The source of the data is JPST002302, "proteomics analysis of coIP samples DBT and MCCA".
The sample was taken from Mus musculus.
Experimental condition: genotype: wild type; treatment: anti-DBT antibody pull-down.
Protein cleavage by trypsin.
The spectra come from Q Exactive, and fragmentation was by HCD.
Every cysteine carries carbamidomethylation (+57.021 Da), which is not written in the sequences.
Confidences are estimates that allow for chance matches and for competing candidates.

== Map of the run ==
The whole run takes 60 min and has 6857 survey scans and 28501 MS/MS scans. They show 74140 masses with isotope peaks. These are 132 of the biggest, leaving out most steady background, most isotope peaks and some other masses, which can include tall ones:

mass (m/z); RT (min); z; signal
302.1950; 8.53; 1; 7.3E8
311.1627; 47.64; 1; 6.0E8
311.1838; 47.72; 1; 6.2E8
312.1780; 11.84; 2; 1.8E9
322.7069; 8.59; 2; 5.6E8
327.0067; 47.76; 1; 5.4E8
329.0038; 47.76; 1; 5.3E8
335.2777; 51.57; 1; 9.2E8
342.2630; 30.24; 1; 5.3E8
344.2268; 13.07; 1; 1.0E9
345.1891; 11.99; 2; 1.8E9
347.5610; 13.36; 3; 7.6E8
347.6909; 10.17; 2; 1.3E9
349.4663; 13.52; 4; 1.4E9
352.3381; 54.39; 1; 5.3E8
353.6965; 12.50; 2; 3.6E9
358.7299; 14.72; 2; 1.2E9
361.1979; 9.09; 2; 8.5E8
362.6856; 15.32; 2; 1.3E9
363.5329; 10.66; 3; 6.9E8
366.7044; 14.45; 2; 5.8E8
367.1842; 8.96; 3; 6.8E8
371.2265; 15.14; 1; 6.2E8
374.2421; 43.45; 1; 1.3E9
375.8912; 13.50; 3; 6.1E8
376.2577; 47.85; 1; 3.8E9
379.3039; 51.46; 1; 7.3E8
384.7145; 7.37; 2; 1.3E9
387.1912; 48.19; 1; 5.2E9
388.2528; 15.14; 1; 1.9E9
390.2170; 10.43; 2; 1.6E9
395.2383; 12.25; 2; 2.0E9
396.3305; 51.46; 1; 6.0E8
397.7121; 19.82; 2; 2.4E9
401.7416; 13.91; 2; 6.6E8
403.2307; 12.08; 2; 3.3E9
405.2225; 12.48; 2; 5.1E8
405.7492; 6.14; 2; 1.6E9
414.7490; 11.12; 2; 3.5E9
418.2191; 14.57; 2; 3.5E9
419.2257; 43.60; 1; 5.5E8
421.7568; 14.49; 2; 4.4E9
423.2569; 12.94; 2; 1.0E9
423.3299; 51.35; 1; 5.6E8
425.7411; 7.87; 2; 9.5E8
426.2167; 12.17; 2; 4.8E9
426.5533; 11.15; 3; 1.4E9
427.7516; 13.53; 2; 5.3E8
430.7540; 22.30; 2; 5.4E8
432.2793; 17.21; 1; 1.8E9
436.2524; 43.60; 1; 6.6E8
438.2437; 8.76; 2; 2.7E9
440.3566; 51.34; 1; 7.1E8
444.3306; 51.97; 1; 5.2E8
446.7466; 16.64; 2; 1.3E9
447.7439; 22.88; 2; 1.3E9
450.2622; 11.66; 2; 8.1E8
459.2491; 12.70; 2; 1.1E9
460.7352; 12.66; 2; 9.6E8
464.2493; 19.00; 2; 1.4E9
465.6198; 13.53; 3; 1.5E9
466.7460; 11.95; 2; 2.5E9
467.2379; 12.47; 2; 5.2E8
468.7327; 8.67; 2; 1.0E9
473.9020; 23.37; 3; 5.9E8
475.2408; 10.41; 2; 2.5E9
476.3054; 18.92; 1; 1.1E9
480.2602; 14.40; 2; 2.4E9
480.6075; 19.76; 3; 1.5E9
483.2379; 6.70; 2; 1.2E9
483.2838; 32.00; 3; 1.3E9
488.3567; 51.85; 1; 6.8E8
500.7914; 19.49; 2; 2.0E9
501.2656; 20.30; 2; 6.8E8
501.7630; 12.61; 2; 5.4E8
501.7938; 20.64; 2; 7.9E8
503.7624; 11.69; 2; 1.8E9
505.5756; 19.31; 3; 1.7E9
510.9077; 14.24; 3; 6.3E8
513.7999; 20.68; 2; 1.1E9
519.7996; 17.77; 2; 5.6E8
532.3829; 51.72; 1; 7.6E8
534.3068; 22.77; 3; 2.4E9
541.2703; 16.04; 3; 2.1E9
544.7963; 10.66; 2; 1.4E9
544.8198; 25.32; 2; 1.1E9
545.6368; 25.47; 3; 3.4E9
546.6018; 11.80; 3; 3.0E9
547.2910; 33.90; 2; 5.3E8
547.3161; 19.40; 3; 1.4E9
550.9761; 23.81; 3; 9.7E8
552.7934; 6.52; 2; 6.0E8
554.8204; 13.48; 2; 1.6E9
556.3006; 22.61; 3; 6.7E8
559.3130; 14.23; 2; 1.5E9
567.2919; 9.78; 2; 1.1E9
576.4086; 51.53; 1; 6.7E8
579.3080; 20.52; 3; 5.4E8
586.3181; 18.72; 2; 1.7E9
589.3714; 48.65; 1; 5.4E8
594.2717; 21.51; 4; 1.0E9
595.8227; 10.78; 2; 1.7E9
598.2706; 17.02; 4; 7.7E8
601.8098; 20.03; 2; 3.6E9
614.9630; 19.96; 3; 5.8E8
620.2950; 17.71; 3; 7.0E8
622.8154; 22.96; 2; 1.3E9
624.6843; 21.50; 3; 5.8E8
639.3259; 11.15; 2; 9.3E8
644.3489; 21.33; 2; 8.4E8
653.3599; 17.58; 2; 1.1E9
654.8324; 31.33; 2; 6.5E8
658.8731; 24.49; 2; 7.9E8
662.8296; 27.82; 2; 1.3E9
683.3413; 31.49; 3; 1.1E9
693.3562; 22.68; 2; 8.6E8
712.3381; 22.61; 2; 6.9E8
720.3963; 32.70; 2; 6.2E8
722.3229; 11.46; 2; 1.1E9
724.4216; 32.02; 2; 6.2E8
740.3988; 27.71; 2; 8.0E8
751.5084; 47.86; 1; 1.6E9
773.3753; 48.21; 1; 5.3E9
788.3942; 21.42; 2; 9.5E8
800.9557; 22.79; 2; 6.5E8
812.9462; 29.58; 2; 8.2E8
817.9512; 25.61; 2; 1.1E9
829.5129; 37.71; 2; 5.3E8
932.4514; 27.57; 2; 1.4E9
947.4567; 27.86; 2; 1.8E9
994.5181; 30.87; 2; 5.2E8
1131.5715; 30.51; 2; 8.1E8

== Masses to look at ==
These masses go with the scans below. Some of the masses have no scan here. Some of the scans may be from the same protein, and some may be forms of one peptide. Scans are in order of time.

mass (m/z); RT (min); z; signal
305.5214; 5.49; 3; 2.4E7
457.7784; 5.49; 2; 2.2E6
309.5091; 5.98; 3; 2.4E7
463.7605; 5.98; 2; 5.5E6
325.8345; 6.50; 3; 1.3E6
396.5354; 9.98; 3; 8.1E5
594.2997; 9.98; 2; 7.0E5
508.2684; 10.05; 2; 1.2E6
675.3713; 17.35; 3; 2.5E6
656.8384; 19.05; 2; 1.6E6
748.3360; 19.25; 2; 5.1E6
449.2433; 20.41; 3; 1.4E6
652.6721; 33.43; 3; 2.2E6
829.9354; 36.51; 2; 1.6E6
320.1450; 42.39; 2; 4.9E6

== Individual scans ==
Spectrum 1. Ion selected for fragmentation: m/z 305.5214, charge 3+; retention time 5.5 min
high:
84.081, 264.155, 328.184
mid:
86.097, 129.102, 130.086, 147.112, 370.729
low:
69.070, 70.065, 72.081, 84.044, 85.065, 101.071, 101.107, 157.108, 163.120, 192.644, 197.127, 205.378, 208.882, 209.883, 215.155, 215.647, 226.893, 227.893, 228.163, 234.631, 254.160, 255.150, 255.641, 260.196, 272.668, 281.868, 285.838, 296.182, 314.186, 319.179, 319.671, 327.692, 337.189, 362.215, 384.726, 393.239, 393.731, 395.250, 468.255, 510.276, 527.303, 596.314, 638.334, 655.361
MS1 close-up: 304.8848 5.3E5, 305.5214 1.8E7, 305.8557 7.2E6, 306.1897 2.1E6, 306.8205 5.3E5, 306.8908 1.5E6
Leading candidate: RRVDQLK (confident)
Protein: Keratin, type II cytoskeletal 1 (KRT1, P04264, Homo sapiens) (or a close relative), a common contaminant
Fragment assignments:
* 264.155 = b4²⁺
* 84.081 = imm K-NH3
* 328.184 = b5²⁺
* 86.097 = imm L/I
* 129.102 = y1-H2O
* 130.086 = y1-NH3
* 147.112 = y1
* 84.044 = imm Q-NH3
* 319.671 = b5-NH3²⁺
* 510.276 = b4-NH3
* 384.726 = b6²⁺
* 255.641 = b4-NH3²⁺
* 72.081 = imm V
* 638.334 = b5-NH3
* 157.108 = b2²⁺
* 527.303 = b4
* 101.071 = imm Q
* 319.179 = b5-H2O²⁺
* 260.196 = y2
* 655.361 = b5
* 395.250 = b3-NH3
* 296.182 = b2-NH3
* 255.150 = b4-H2O²⁺
* 101.107 = imm K

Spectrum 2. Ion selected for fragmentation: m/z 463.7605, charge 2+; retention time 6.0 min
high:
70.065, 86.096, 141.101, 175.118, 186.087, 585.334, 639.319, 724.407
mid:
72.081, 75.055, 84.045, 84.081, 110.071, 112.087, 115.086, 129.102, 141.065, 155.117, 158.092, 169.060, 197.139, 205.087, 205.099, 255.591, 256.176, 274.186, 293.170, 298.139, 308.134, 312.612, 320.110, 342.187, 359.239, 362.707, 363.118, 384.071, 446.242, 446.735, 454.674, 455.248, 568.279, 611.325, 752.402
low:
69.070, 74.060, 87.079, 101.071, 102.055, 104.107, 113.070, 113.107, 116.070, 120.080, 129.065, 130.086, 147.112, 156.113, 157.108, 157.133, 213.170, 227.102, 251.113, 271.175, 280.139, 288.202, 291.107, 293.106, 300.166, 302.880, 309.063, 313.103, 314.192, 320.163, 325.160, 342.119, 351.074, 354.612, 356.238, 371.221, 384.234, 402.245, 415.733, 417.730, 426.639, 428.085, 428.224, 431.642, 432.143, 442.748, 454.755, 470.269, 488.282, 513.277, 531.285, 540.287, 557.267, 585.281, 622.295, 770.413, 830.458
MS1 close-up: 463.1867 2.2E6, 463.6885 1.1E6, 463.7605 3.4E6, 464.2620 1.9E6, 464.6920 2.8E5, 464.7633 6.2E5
Leading candidate: GQRPEAIR (confident)
Protein: EH domain-containing protein 2 (Ehd2, Q8BH64)
Fragment assignments:
* 175.118 = y1
* 585.334 = y5
* 70.065 = imm P
* 86.096 = imm L/I
* 724.407 = y6-NH3
* 639.319 = b6
* 186.087 = b2
* 342.187 = b3
* 112.087 = imm R-NH3
* 359.239 = y3
* 158.092 = a2
* 568.279 = b5
* 169.060 = b2-NH3
* 752.402 = b7
* 362.707 = y6-NH3²⁺
* 293.170 = y5²⁺
* 611.325 = a6
* 298.139 = int(PEA)
* 455.248 = precursor-NH3²⁺
* 84.045 = imm E-H2O
* 157.108 = y1-H2O
* 271.175 = y2-NH3
* 314.192 = a3
* 540.287 = a5
* 325.160 = b3-NH3
* 371.221 = y6²⁺
* 320.163 = b6²⁺
* 288.202 = y2
* 454.755 = precursor-H2O²⁺
* 488.282 = y4
* 102.055 = imm E
* 470.269 = y4-H2O
* 101.071 = imm Q
* 227.102 = int(PE)
* 622.295 = b6-NH3

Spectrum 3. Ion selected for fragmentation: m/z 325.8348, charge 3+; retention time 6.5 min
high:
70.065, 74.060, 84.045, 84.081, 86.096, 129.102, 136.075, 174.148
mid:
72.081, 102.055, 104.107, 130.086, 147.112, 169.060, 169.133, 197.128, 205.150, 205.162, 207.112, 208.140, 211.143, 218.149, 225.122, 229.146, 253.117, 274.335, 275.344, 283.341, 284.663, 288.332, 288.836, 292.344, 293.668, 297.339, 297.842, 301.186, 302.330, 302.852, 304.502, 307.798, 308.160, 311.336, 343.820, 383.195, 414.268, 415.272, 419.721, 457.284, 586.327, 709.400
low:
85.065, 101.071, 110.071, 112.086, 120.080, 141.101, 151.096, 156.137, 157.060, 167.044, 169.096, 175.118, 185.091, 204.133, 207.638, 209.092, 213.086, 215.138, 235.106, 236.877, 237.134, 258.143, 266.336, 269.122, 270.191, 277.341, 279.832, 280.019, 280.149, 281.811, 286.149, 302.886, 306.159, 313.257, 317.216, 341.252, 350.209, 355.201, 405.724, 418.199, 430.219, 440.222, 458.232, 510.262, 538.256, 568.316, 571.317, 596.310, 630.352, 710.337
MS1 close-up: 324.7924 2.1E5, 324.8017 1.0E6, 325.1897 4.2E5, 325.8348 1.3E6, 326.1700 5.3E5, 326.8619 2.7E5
Leading candidate: M(ox)ELERPGK (confident)
Protein: Fibrinogen alpha chain (Fga, E9PV24)
Fragment assignments:
* 86.096 = imm L/I
* 84.081 = imm K-NH3
* 74.060 = y1²⁺
* 84.045 = imm E-H2O
* 70.065 = imm P
* 129.102 = y1-H2O
* 147.112 = y1
* 102.055 = imm E
* 130.086 = y1-NH3
* 304.502 = precursor-CH4SO³⁺
* 293.668 = y5²⁺
* 301.186 = y3
* 586.327 = y5
* 284.663 = y5-H2O²⁺
* 457.284 = y4
* 229.146 = y4²⁺
* 204.133 = y2
* 405.724 = y7-H2O²⁺
* 350.209 = y6²⁺
* 112.086 = imm R-NH3
* 568.316 = y5-H2O
* 151.096 = y3²⁺
* 213.086 = b2-CH4SO
* 440.222 = int(ERPG)

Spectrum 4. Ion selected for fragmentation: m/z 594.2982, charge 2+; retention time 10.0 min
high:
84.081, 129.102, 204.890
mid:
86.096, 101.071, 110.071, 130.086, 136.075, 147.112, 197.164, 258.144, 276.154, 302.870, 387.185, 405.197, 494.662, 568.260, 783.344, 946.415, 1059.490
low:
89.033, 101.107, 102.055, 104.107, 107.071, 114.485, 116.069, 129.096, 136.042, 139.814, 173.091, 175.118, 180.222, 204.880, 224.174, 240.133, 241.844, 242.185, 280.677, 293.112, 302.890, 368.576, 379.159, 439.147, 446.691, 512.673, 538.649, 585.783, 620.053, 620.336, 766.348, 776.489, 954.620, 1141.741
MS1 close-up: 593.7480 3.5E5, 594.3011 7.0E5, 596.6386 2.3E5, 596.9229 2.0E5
Leading candidate: KLYSQYEEK (confident)
Protein: Myocardial zonula adherens protein (Myzap, Q3UIJ9)
Fragment assignments:
* 129.102 = y1-H2O
* 84.081 = imm K-NH3
* 946.415 = y7
* 86.096 = imm L/I
* 1059.490 = y8
* 147.112 = y1
* 783.344 = y6
* 136.075 = imm Y
* 130.086 = y1-NH3
* 258.144 = y2-H2O
* 568.260 = y4
* 276.154 = y2
* 387.185 = y3-H2O
* 405.197 = y3
* 101.071 = imm Q
* 379.159 = int(YSQ)
* 101.107 = a1
* 242.185 = b2
* 224.174 = b2-H2O
* 102.055 = imm E
* 585.783 = precursor-NH3²⁺
* 620.336 = b5

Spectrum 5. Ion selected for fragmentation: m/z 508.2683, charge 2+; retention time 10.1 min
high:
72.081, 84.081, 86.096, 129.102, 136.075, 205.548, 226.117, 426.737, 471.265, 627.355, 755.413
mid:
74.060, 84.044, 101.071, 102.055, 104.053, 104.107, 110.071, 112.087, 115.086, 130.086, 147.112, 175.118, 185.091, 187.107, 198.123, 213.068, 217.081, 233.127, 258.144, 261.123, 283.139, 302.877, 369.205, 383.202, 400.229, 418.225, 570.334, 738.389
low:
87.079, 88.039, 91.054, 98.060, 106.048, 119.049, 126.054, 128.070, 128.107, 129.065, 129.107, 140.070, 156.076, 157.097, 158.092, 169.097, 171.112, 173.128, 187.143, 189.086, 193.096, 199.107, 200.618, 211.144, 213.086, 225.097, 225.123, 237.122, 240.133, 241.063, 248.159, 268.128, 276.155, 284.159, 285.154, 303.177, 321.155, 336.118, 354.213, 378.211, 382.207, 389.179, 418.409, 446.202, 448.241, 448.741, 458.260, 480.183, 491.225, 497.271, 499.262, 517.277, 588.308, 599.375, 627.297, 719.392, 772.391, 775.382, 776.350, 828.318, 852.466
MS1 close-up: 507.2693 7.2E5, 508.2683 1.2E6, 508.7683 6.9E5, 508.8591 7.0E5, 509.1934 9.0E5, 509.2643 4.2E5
Leading candidate: YPQGVAPQR (confident)
Protein: Insulin-like growth factor 2 mRNA-binding protein 2 (Igf2bp2, Q5SF07)
Fragment assignments:
* 136.075 = imm Y
* 627.355 = y6
* 426.737 = y8²⁺
* 755.413 = y7
* 72.081 = imm V
* 471.265 = y4
* 175.118 = y1
* 400.229 = y3
* 84.044 = imm Q-NH3
* 101.071 = imm Q
* 233.127 = a2
* 738.389 = y7-NH3
* 418.225 = y8-NH3²⁺
* 383.202 = y3-NH3
* 261.123 = b2
* 570.334 = y5
* 112.087 = imm R-NH3
* 283.139 = int(PQG)
* 446.202 = b4
* 303.177 = y2
* 852.466 = y8
* 389.179 = b3
* 382.207 = int(PQGV)
* 499.262 = precursor-H2O²⁺
* 285.154 = int(QGV)
* 158.092 = y1-NH3
* 378.211 = y7²⁺

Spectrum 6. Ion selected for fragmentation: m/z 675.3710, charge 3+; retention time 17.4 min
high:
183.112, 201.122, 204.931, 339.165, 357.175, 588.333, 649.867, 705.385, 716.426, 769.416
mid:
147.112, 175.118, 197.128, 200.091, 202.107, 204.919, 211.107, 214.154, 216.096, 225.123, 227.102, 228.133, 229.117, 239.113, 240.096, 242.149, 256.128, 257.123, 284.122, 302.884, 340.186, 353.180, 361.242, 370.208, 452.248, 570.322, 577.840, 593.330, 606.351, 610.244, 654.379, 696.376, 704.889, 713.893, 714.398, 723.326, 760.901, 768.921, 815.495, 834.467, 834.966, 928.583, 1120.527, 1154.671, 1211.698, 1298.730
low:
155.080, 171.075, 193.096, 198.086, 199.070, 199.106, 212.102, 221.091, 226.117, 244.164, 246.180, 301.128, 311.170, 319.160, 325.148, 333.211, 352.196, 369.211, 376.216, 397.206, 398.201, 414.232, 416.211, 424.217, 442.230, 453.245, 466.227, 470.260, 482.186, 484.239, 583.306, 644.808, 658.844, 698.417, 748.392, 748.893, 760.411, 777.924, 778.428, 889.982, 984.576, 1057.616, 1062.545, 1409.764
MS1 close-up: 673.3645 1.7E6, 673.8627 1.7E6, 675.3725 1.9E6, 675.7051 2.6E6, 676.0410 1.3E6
Leading candidate: EVQLQQSGPELVKPGTSVK (likely)
Fragment assignments:
* 339.165 = b3-H2O
* 588.333 = y6
* 201.122 = a2
* 769.416 = y15-NH3²⁺
* 716.426 = y7
* 649.867 = y13²⁺
* 705.385 = y14-NH3²⁺
* 357.175 = b3
* 815.495 = y8
* 211.107 = b2-H2O
* 147.112 = y1
* 242.149 = int(QL)
* 768.921 = y15-H2O²⁺
* 214.154 = int(QL-CO)
* 606.351 = y12²⁺
* 1298.730 = y13
* 1211.698 = y12
* 704.889 = y14-H2O²⁺
* 227.102 = int(PE)
* 928.583 = y9
* 1154.671 = y11
* 570.322 = y6-H2O
* 228.133 = int(VQ)
* 370.208 = int(QLQ)
* 834.966 = y16²⁺+i
* 284.122 = int(GPE)
* 229.117 = b2
* 714.398 = y14²⁺+i
* 834.467 = y16²⁺
* 577.840 = y11²⁺
* 216.096 = int(QS)
* 713.893 = y14²⁺
* 256.128 = int(PGT)
* 452.248 = b4-H2O
* 257.123 = int(QQ)
* 340.186 = int(PEL)
* 397.206 = int(GPEL)
* 698.417 = y7-H2O
* 333.211 = y3
* 778.428 = y15²⁺+i
* 155.080 = int(GP)
* 777.924 = y15²⁺
* 198.086 = int(QS-H2O)
* 470.260 = b4
* 1057.616 = y10
* 246.180 = y2
* 442.230 = int(PGTSV)
* 1409.764 = y14-NH3
* 199.106 = int(PE-CO)

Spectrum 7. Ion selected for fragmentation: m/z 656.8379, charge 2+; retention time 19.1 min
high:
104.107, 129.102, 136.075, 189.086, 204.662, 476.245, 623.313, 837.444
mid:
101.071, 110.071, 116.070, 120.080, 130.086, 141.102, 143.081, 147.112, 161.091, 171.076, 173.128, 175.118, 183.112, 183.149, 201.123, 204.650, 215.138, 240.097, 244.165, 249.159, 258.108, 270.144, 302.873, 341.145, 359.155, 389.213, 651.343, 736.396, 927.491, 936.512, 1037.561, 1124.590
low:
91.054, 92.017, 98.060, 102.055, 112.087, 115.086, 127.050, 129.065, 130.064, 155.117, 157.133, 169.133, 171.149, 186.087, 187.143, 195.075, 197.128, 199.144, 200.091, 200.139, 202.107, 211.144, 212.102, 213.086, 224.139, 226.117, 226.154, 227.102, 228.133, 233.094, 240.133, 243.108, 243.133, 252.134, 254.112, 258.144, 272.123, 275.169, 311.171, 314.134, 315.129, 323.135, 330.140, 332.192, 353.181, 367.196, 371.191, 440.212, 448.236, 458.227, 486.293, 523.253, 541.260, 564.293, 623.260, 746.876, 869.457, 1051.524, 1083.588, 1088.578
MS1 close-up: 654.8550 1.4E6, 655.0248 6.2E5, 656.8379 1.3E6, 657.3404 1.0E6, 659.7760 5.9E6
Leading candidate: STSTVTLFSGGGAK (confident)
Protein: Myocardial zonula adherens protein (Myzap, Q3UIJ9)
Fragment assignments:
* 623.313 = y7
* 129.102 = y1-H2O
* 189.086 = b2
* 476.245 = y6
* 736.396 = y8
* 171.076 = b2-H2O
* 120.080 = imm F
* 147.112 = y1
* 359.155 = b4-H2O
* 161.091 = a2
* 936.512 = y10
* 130.086 = y1-NH3
* 389.213 = y5
* 201.123 = y2-NH3
* 258.108 = b3-H2O
* 1124.590 = y12
* 1037.561 = y11
* 101.071 = int(GA-CO)
* 215.138 = int(TL)
* 458.227 = b5-H2O
* 200.139 = y2-H2O
* 258.144 = y3-NH3
* 275.169 = y3
* 187.143 = int(TL-CO)
* 332.192 = y4
* 129.065 = int(GA)
* 197.128 = int(TL-H2O)
* 186.087 = int(GGA)
* 243.108 = int(GGGA)

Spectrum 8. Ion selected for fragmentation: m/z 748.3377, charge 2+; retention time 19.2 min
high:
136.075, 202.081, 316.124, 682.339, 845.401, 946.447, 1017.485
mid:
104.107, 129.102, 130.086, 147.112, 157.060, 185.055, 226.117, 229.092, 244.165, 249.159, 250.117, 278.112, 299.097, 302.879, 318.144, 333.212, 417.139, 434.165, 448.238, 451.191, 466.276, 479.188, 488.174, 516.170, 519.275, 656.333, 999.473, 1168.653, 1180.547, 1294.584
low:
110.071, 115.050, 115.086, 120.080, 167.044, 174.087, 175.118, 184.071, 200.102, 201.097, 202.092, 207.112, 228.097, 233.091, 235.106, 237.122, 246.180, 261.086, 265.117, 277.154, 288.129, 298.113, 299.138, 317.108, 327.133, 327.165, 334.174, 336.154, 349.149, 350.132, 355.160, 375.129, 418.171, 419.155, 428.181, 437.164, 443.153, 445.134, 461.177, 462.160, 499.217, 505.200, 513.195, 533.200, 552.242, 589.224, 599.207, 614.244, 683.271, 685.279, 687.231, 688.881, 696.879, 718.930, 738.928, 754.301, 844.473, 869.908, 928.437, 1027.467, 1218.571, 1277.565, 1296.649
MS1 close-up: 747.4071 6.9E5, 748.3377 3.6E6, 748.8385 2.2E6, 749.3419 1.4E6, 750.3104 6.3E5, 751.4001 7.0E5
Leading candidate: SNNYATYYADSVK (confident)
Protein: Igh protein (Igh, Q66K04)
Fragment assignments:
* 202.081 = b2
* 1017.485 = y9
* 946.447 = y8
* 136.075 = imm Y
* 316.124 = b3
* 682.339 = y6
* 845.401 = y7
* 333.212 = y3
* 250.117 = int(NY-CO)
* 519.275 = y5
* 299.097 = b3-NH3
* 129.102 = y1-H2O
* 147.112 = y1
* 448.238 = y4
* 185.055 = b2-NH3
* 1180.547 = y10
* 999.473 = y9-H2O
* 278.112 = int(NY)
* 451.191 = a4
* 479.188 = b4
* 1294.584 = y11
* 229.092 = int(NN)
* 130.086 = y1-NH3
* 318.144 = int(YAT-H2O)
* 350.132 = int(YAD)
* 174.087 = a2
* 462.160 = b4-NH3
* 288.129 = a3
* 298.113 = b3-H2O
* 928.437 = y8-H2O
* 265.117 = int(TY)
* 299.138 = int(YY-CO)
* 336.154 = int(YAT)
* 237.122 = int(TY-CO)
* 246.180 = y2
* 513.195 = int(YYAD)
* 184.071 = b2-H2O
* 349.149 = int(NYA)
* 201.097 = int(NN-CO)
* 327.133 = int(YY)
* 428.181 = int(TYY)
* 437.164 = int(YADS)
* 1277.565 = y11-NH3
* 207.112 = int(YA-CO)
* 499.217 = int(YATY)
* 235.106 = int(YA)
* 533.200 = b5-NH3
* 461.177 = b4-H2O

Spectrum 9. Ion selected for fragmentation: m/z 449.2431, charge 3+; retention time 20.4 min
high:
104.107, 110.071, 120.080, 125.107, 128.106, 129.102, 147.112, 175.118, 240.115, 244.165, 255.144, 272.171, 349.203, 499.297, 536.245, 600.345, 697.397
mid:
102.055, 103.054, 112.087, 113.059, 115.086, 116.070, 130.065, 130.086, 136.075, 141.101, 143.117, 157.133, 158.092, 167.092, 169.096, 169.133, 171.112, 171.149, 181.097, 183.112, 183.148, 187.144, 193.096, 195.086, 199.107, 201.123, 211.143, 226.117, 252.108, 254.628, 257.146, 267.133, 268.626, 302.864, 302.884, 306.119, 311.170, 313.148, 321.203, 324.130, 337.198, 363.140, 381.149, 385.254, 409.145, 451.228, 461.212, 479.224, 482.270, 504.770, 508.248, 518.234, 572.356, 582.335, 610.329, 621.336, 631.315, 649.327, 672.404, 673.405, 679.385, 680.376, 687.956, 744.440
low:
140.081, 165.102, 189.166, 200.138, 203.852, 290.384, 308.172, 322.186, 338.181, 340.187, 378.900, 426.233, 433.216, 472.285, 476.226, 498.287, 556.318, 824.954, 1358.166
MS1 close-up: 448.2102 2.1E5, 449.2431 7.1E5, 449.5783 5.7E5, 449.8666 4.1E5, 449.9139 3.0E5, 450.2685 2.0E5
Leading candidate: (ac)-LEGHGLPTNLPR (probable)
Protein: EH domain-containing protein 2 (Ehd2, Q8BH64)
Fragment assignments:
* 697.397 = y6
* 600.345 = y5
* 128.106 = a1
* 536.245 = b5
* 272.171 = y2
* 499.297 = y4
* 110.071 = imm H
* 240.115 = b4²⁺
* 255.144 = y2-NH3
* 175.118 = y1
* 349.203 = y6²⁺
* 649.327 = b6
* 252.108 = int(GHG)
* 195.086 = int(GH)
* 679.385 = y6-H2O
* 171.112 = int(GL)
* 183.148 = int(LP-CO)
* 268.626 = b5²⁺
* 385.254 = y3
* 381.149 = int(EGHG)
* 211.143 = int(LP)
* 518.234 = b5-H2O
* 479.224 = b4
* 621.336 = a6
* 167.092 = int(GH-CO)
* 324.130 = int(EGH)
* 267.133 = b2-H2O
* 508.248 = a5
* 199.107 = int(PT)
* 451.228 = a4
* 112.087 = imm R-NH3
* 158.092 = y1-NH3
* 482.270 = y4-NH3
* 313.148 = int(PTN)
* 680.376 = y6-NH3
* 631.315 = b6-H2O
* 143.117 = int(GL-CO)
* 257.146 = a2
* 181.097 = int(PT-H2O)
* 461.212 = b4-H2O
* 306.119 = int(EGH-H2O)
* 582.335 = y5-H2O
* 102.055 = imm E
* 308.172 = int(HGL)
* 426.233 = int(LPTN)

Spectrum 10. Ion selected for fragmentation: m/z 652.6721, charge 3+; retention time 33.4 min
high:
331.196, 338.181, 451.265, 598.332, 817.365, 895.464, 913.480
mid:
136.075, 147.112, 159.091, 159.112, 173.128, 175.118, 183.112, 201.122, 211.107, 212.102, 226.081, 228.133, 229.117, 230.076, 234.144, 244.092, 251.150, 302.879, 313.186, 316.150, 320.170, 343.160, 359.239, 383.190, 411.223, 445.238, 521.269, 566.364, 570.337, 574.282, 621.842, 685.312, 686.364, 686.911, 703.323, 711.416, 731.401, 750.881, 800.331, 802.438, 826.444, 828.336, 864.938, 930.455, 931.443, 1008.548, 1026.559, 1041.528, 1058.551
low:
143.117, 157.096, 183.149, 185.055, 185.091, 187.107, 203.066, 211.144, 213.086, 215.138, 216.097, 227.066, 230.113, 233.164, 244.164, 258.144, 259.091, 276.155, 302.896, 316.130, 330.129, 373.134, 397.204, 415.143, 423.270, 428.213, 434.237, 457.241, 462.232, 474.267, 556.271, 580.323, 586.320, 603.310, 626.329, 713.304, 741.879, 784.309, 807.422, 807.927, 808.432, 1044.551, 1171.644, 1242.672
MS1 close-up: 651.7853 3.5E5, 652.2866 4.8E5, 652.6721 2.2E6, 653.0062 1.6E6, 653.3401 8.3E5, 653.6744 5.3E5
Leading candidate: unknown

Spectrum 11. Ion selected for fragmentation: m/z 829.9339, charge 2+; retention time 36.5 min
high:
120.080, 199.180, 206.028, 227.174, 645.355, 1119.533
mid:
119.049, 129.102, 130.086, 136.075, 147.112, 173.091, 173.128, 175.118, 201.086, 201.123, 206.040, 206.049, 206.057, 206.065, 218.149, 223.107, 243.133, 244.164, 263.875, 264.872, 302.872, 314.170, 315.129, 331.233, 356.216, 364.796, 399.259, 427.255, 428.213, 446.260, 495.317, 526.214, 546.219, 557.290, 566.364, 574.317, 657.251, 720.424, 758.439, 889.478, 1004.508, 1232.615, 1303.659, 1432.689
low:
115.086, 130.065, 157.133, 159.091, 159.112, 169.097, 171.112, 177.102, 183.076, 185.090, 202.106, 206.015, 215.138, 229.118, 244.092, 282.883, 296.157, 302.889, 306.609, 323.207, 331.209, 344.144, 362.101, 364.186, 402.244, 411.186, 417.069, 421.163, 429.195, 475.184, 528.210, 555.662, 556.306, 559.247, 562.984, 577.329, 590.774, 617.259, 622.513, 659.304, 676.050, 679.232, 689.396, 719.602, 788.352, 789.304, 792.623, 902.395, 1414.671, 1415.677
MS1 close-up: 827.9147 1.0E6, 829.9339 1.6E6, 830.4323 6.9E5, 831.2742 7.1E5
Leading candidate: LLEALDDMLAQDIAK (confident)
Protein: EH domain-containing protein 2 (Ehd2, Q8BH64)
Fragment assignments:
* 199.180 = a2
* 227.174 = b2
* 1119.533 = y10
* 645.355 = y6
* 314.170 = int(LEA)
* 356.216 = b3
* 427.255 = b4
* 758.439 = y7
* 1232.615 = y11
* 1303.659 = y12
* 574.317 = y5
* 129.102 = y1-H2O
* 147.112 = y1
* 1004.508 = y9
* 889.478 = y8
* 218.149 = y2
* 201.086 = int(EA)
* 1432.689 = y13
* 446.260 = y4
* 428.213 = int(LAQD)
* 130.086 = y1-NH3
* 331.233 = y3
* 315.129 = int(AQD)
* 173.091 = int(EA-CO)
* 399.259 = a4
* 201.123 = y2-NH3
* 243.133 = int(LE)
* 557.290 = y5-NH3
* 362.101 = int(DDM)
* 556.306 = y5-H2O
* 475.184 = int(LDDM)
* 215.138 = int(LE-CO)
* 183.076 = int(EA-H2O)
* 344.144 = int(LDD)
* 244.092 = int(QD)
* 296.157 = int(LEA-H2O)
* 1415.677 = y13-NH3
* 1414.671 = y13-H2O
* 229.118 = int(LD)
* 429.195 = int(EALD)

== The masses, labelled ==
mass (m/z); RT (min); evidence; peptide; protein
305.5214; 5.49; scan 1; RRVDQLK; KRT1 of Homo sapiens (or a close relative), a contaminant
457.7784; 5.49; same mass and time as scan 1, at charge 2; RRVDQLK; KRT1 of Homo sapiens (or a close relative), a contaminant
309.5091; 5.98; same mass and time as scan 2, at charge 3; GQRPEAIR; Ehd2
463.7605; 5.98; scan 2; GQRPEAIR; Ehd2
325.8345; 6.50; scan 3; M(ox)ELERPGK; Fga
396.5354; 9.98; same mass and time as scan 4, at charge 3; KLYSQYEEK; Myzap
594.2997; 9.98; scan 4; KLYSQYEEK; Myzap
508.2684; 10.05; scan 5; YPQGVAPQR; Igf2bp2
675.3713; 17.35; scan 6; EVQLQQSGPELVKPGTSVK (uncertain); -
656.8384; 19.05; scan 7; STSTVTLFSGGGAK; Myzap
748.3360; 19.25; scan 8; SNNYATYYADSVK; Igh
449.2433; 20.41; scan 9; (ac)-LEGHGLPTNLPR; Ehd2
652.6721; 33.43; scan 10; unassigned; -
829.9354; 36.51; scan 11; LLEALDDMLAQDIAK; Ehd2
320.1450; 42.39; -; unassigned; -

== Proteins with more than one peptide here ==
- Scans 2, 9 and 11: 3 peptides of EH domain-containing protein 2 (Ehd2, Q8BH64). These scans cover residues 12-19, 378-392 and 517-528 of its 543 residues.
- Scans 4 and 7: 2 peptides of Myocardial zonula adherens protein (Myzap, Q3UIJ9). These scans cover residues 4-17 and 244-252 of its 466 residues.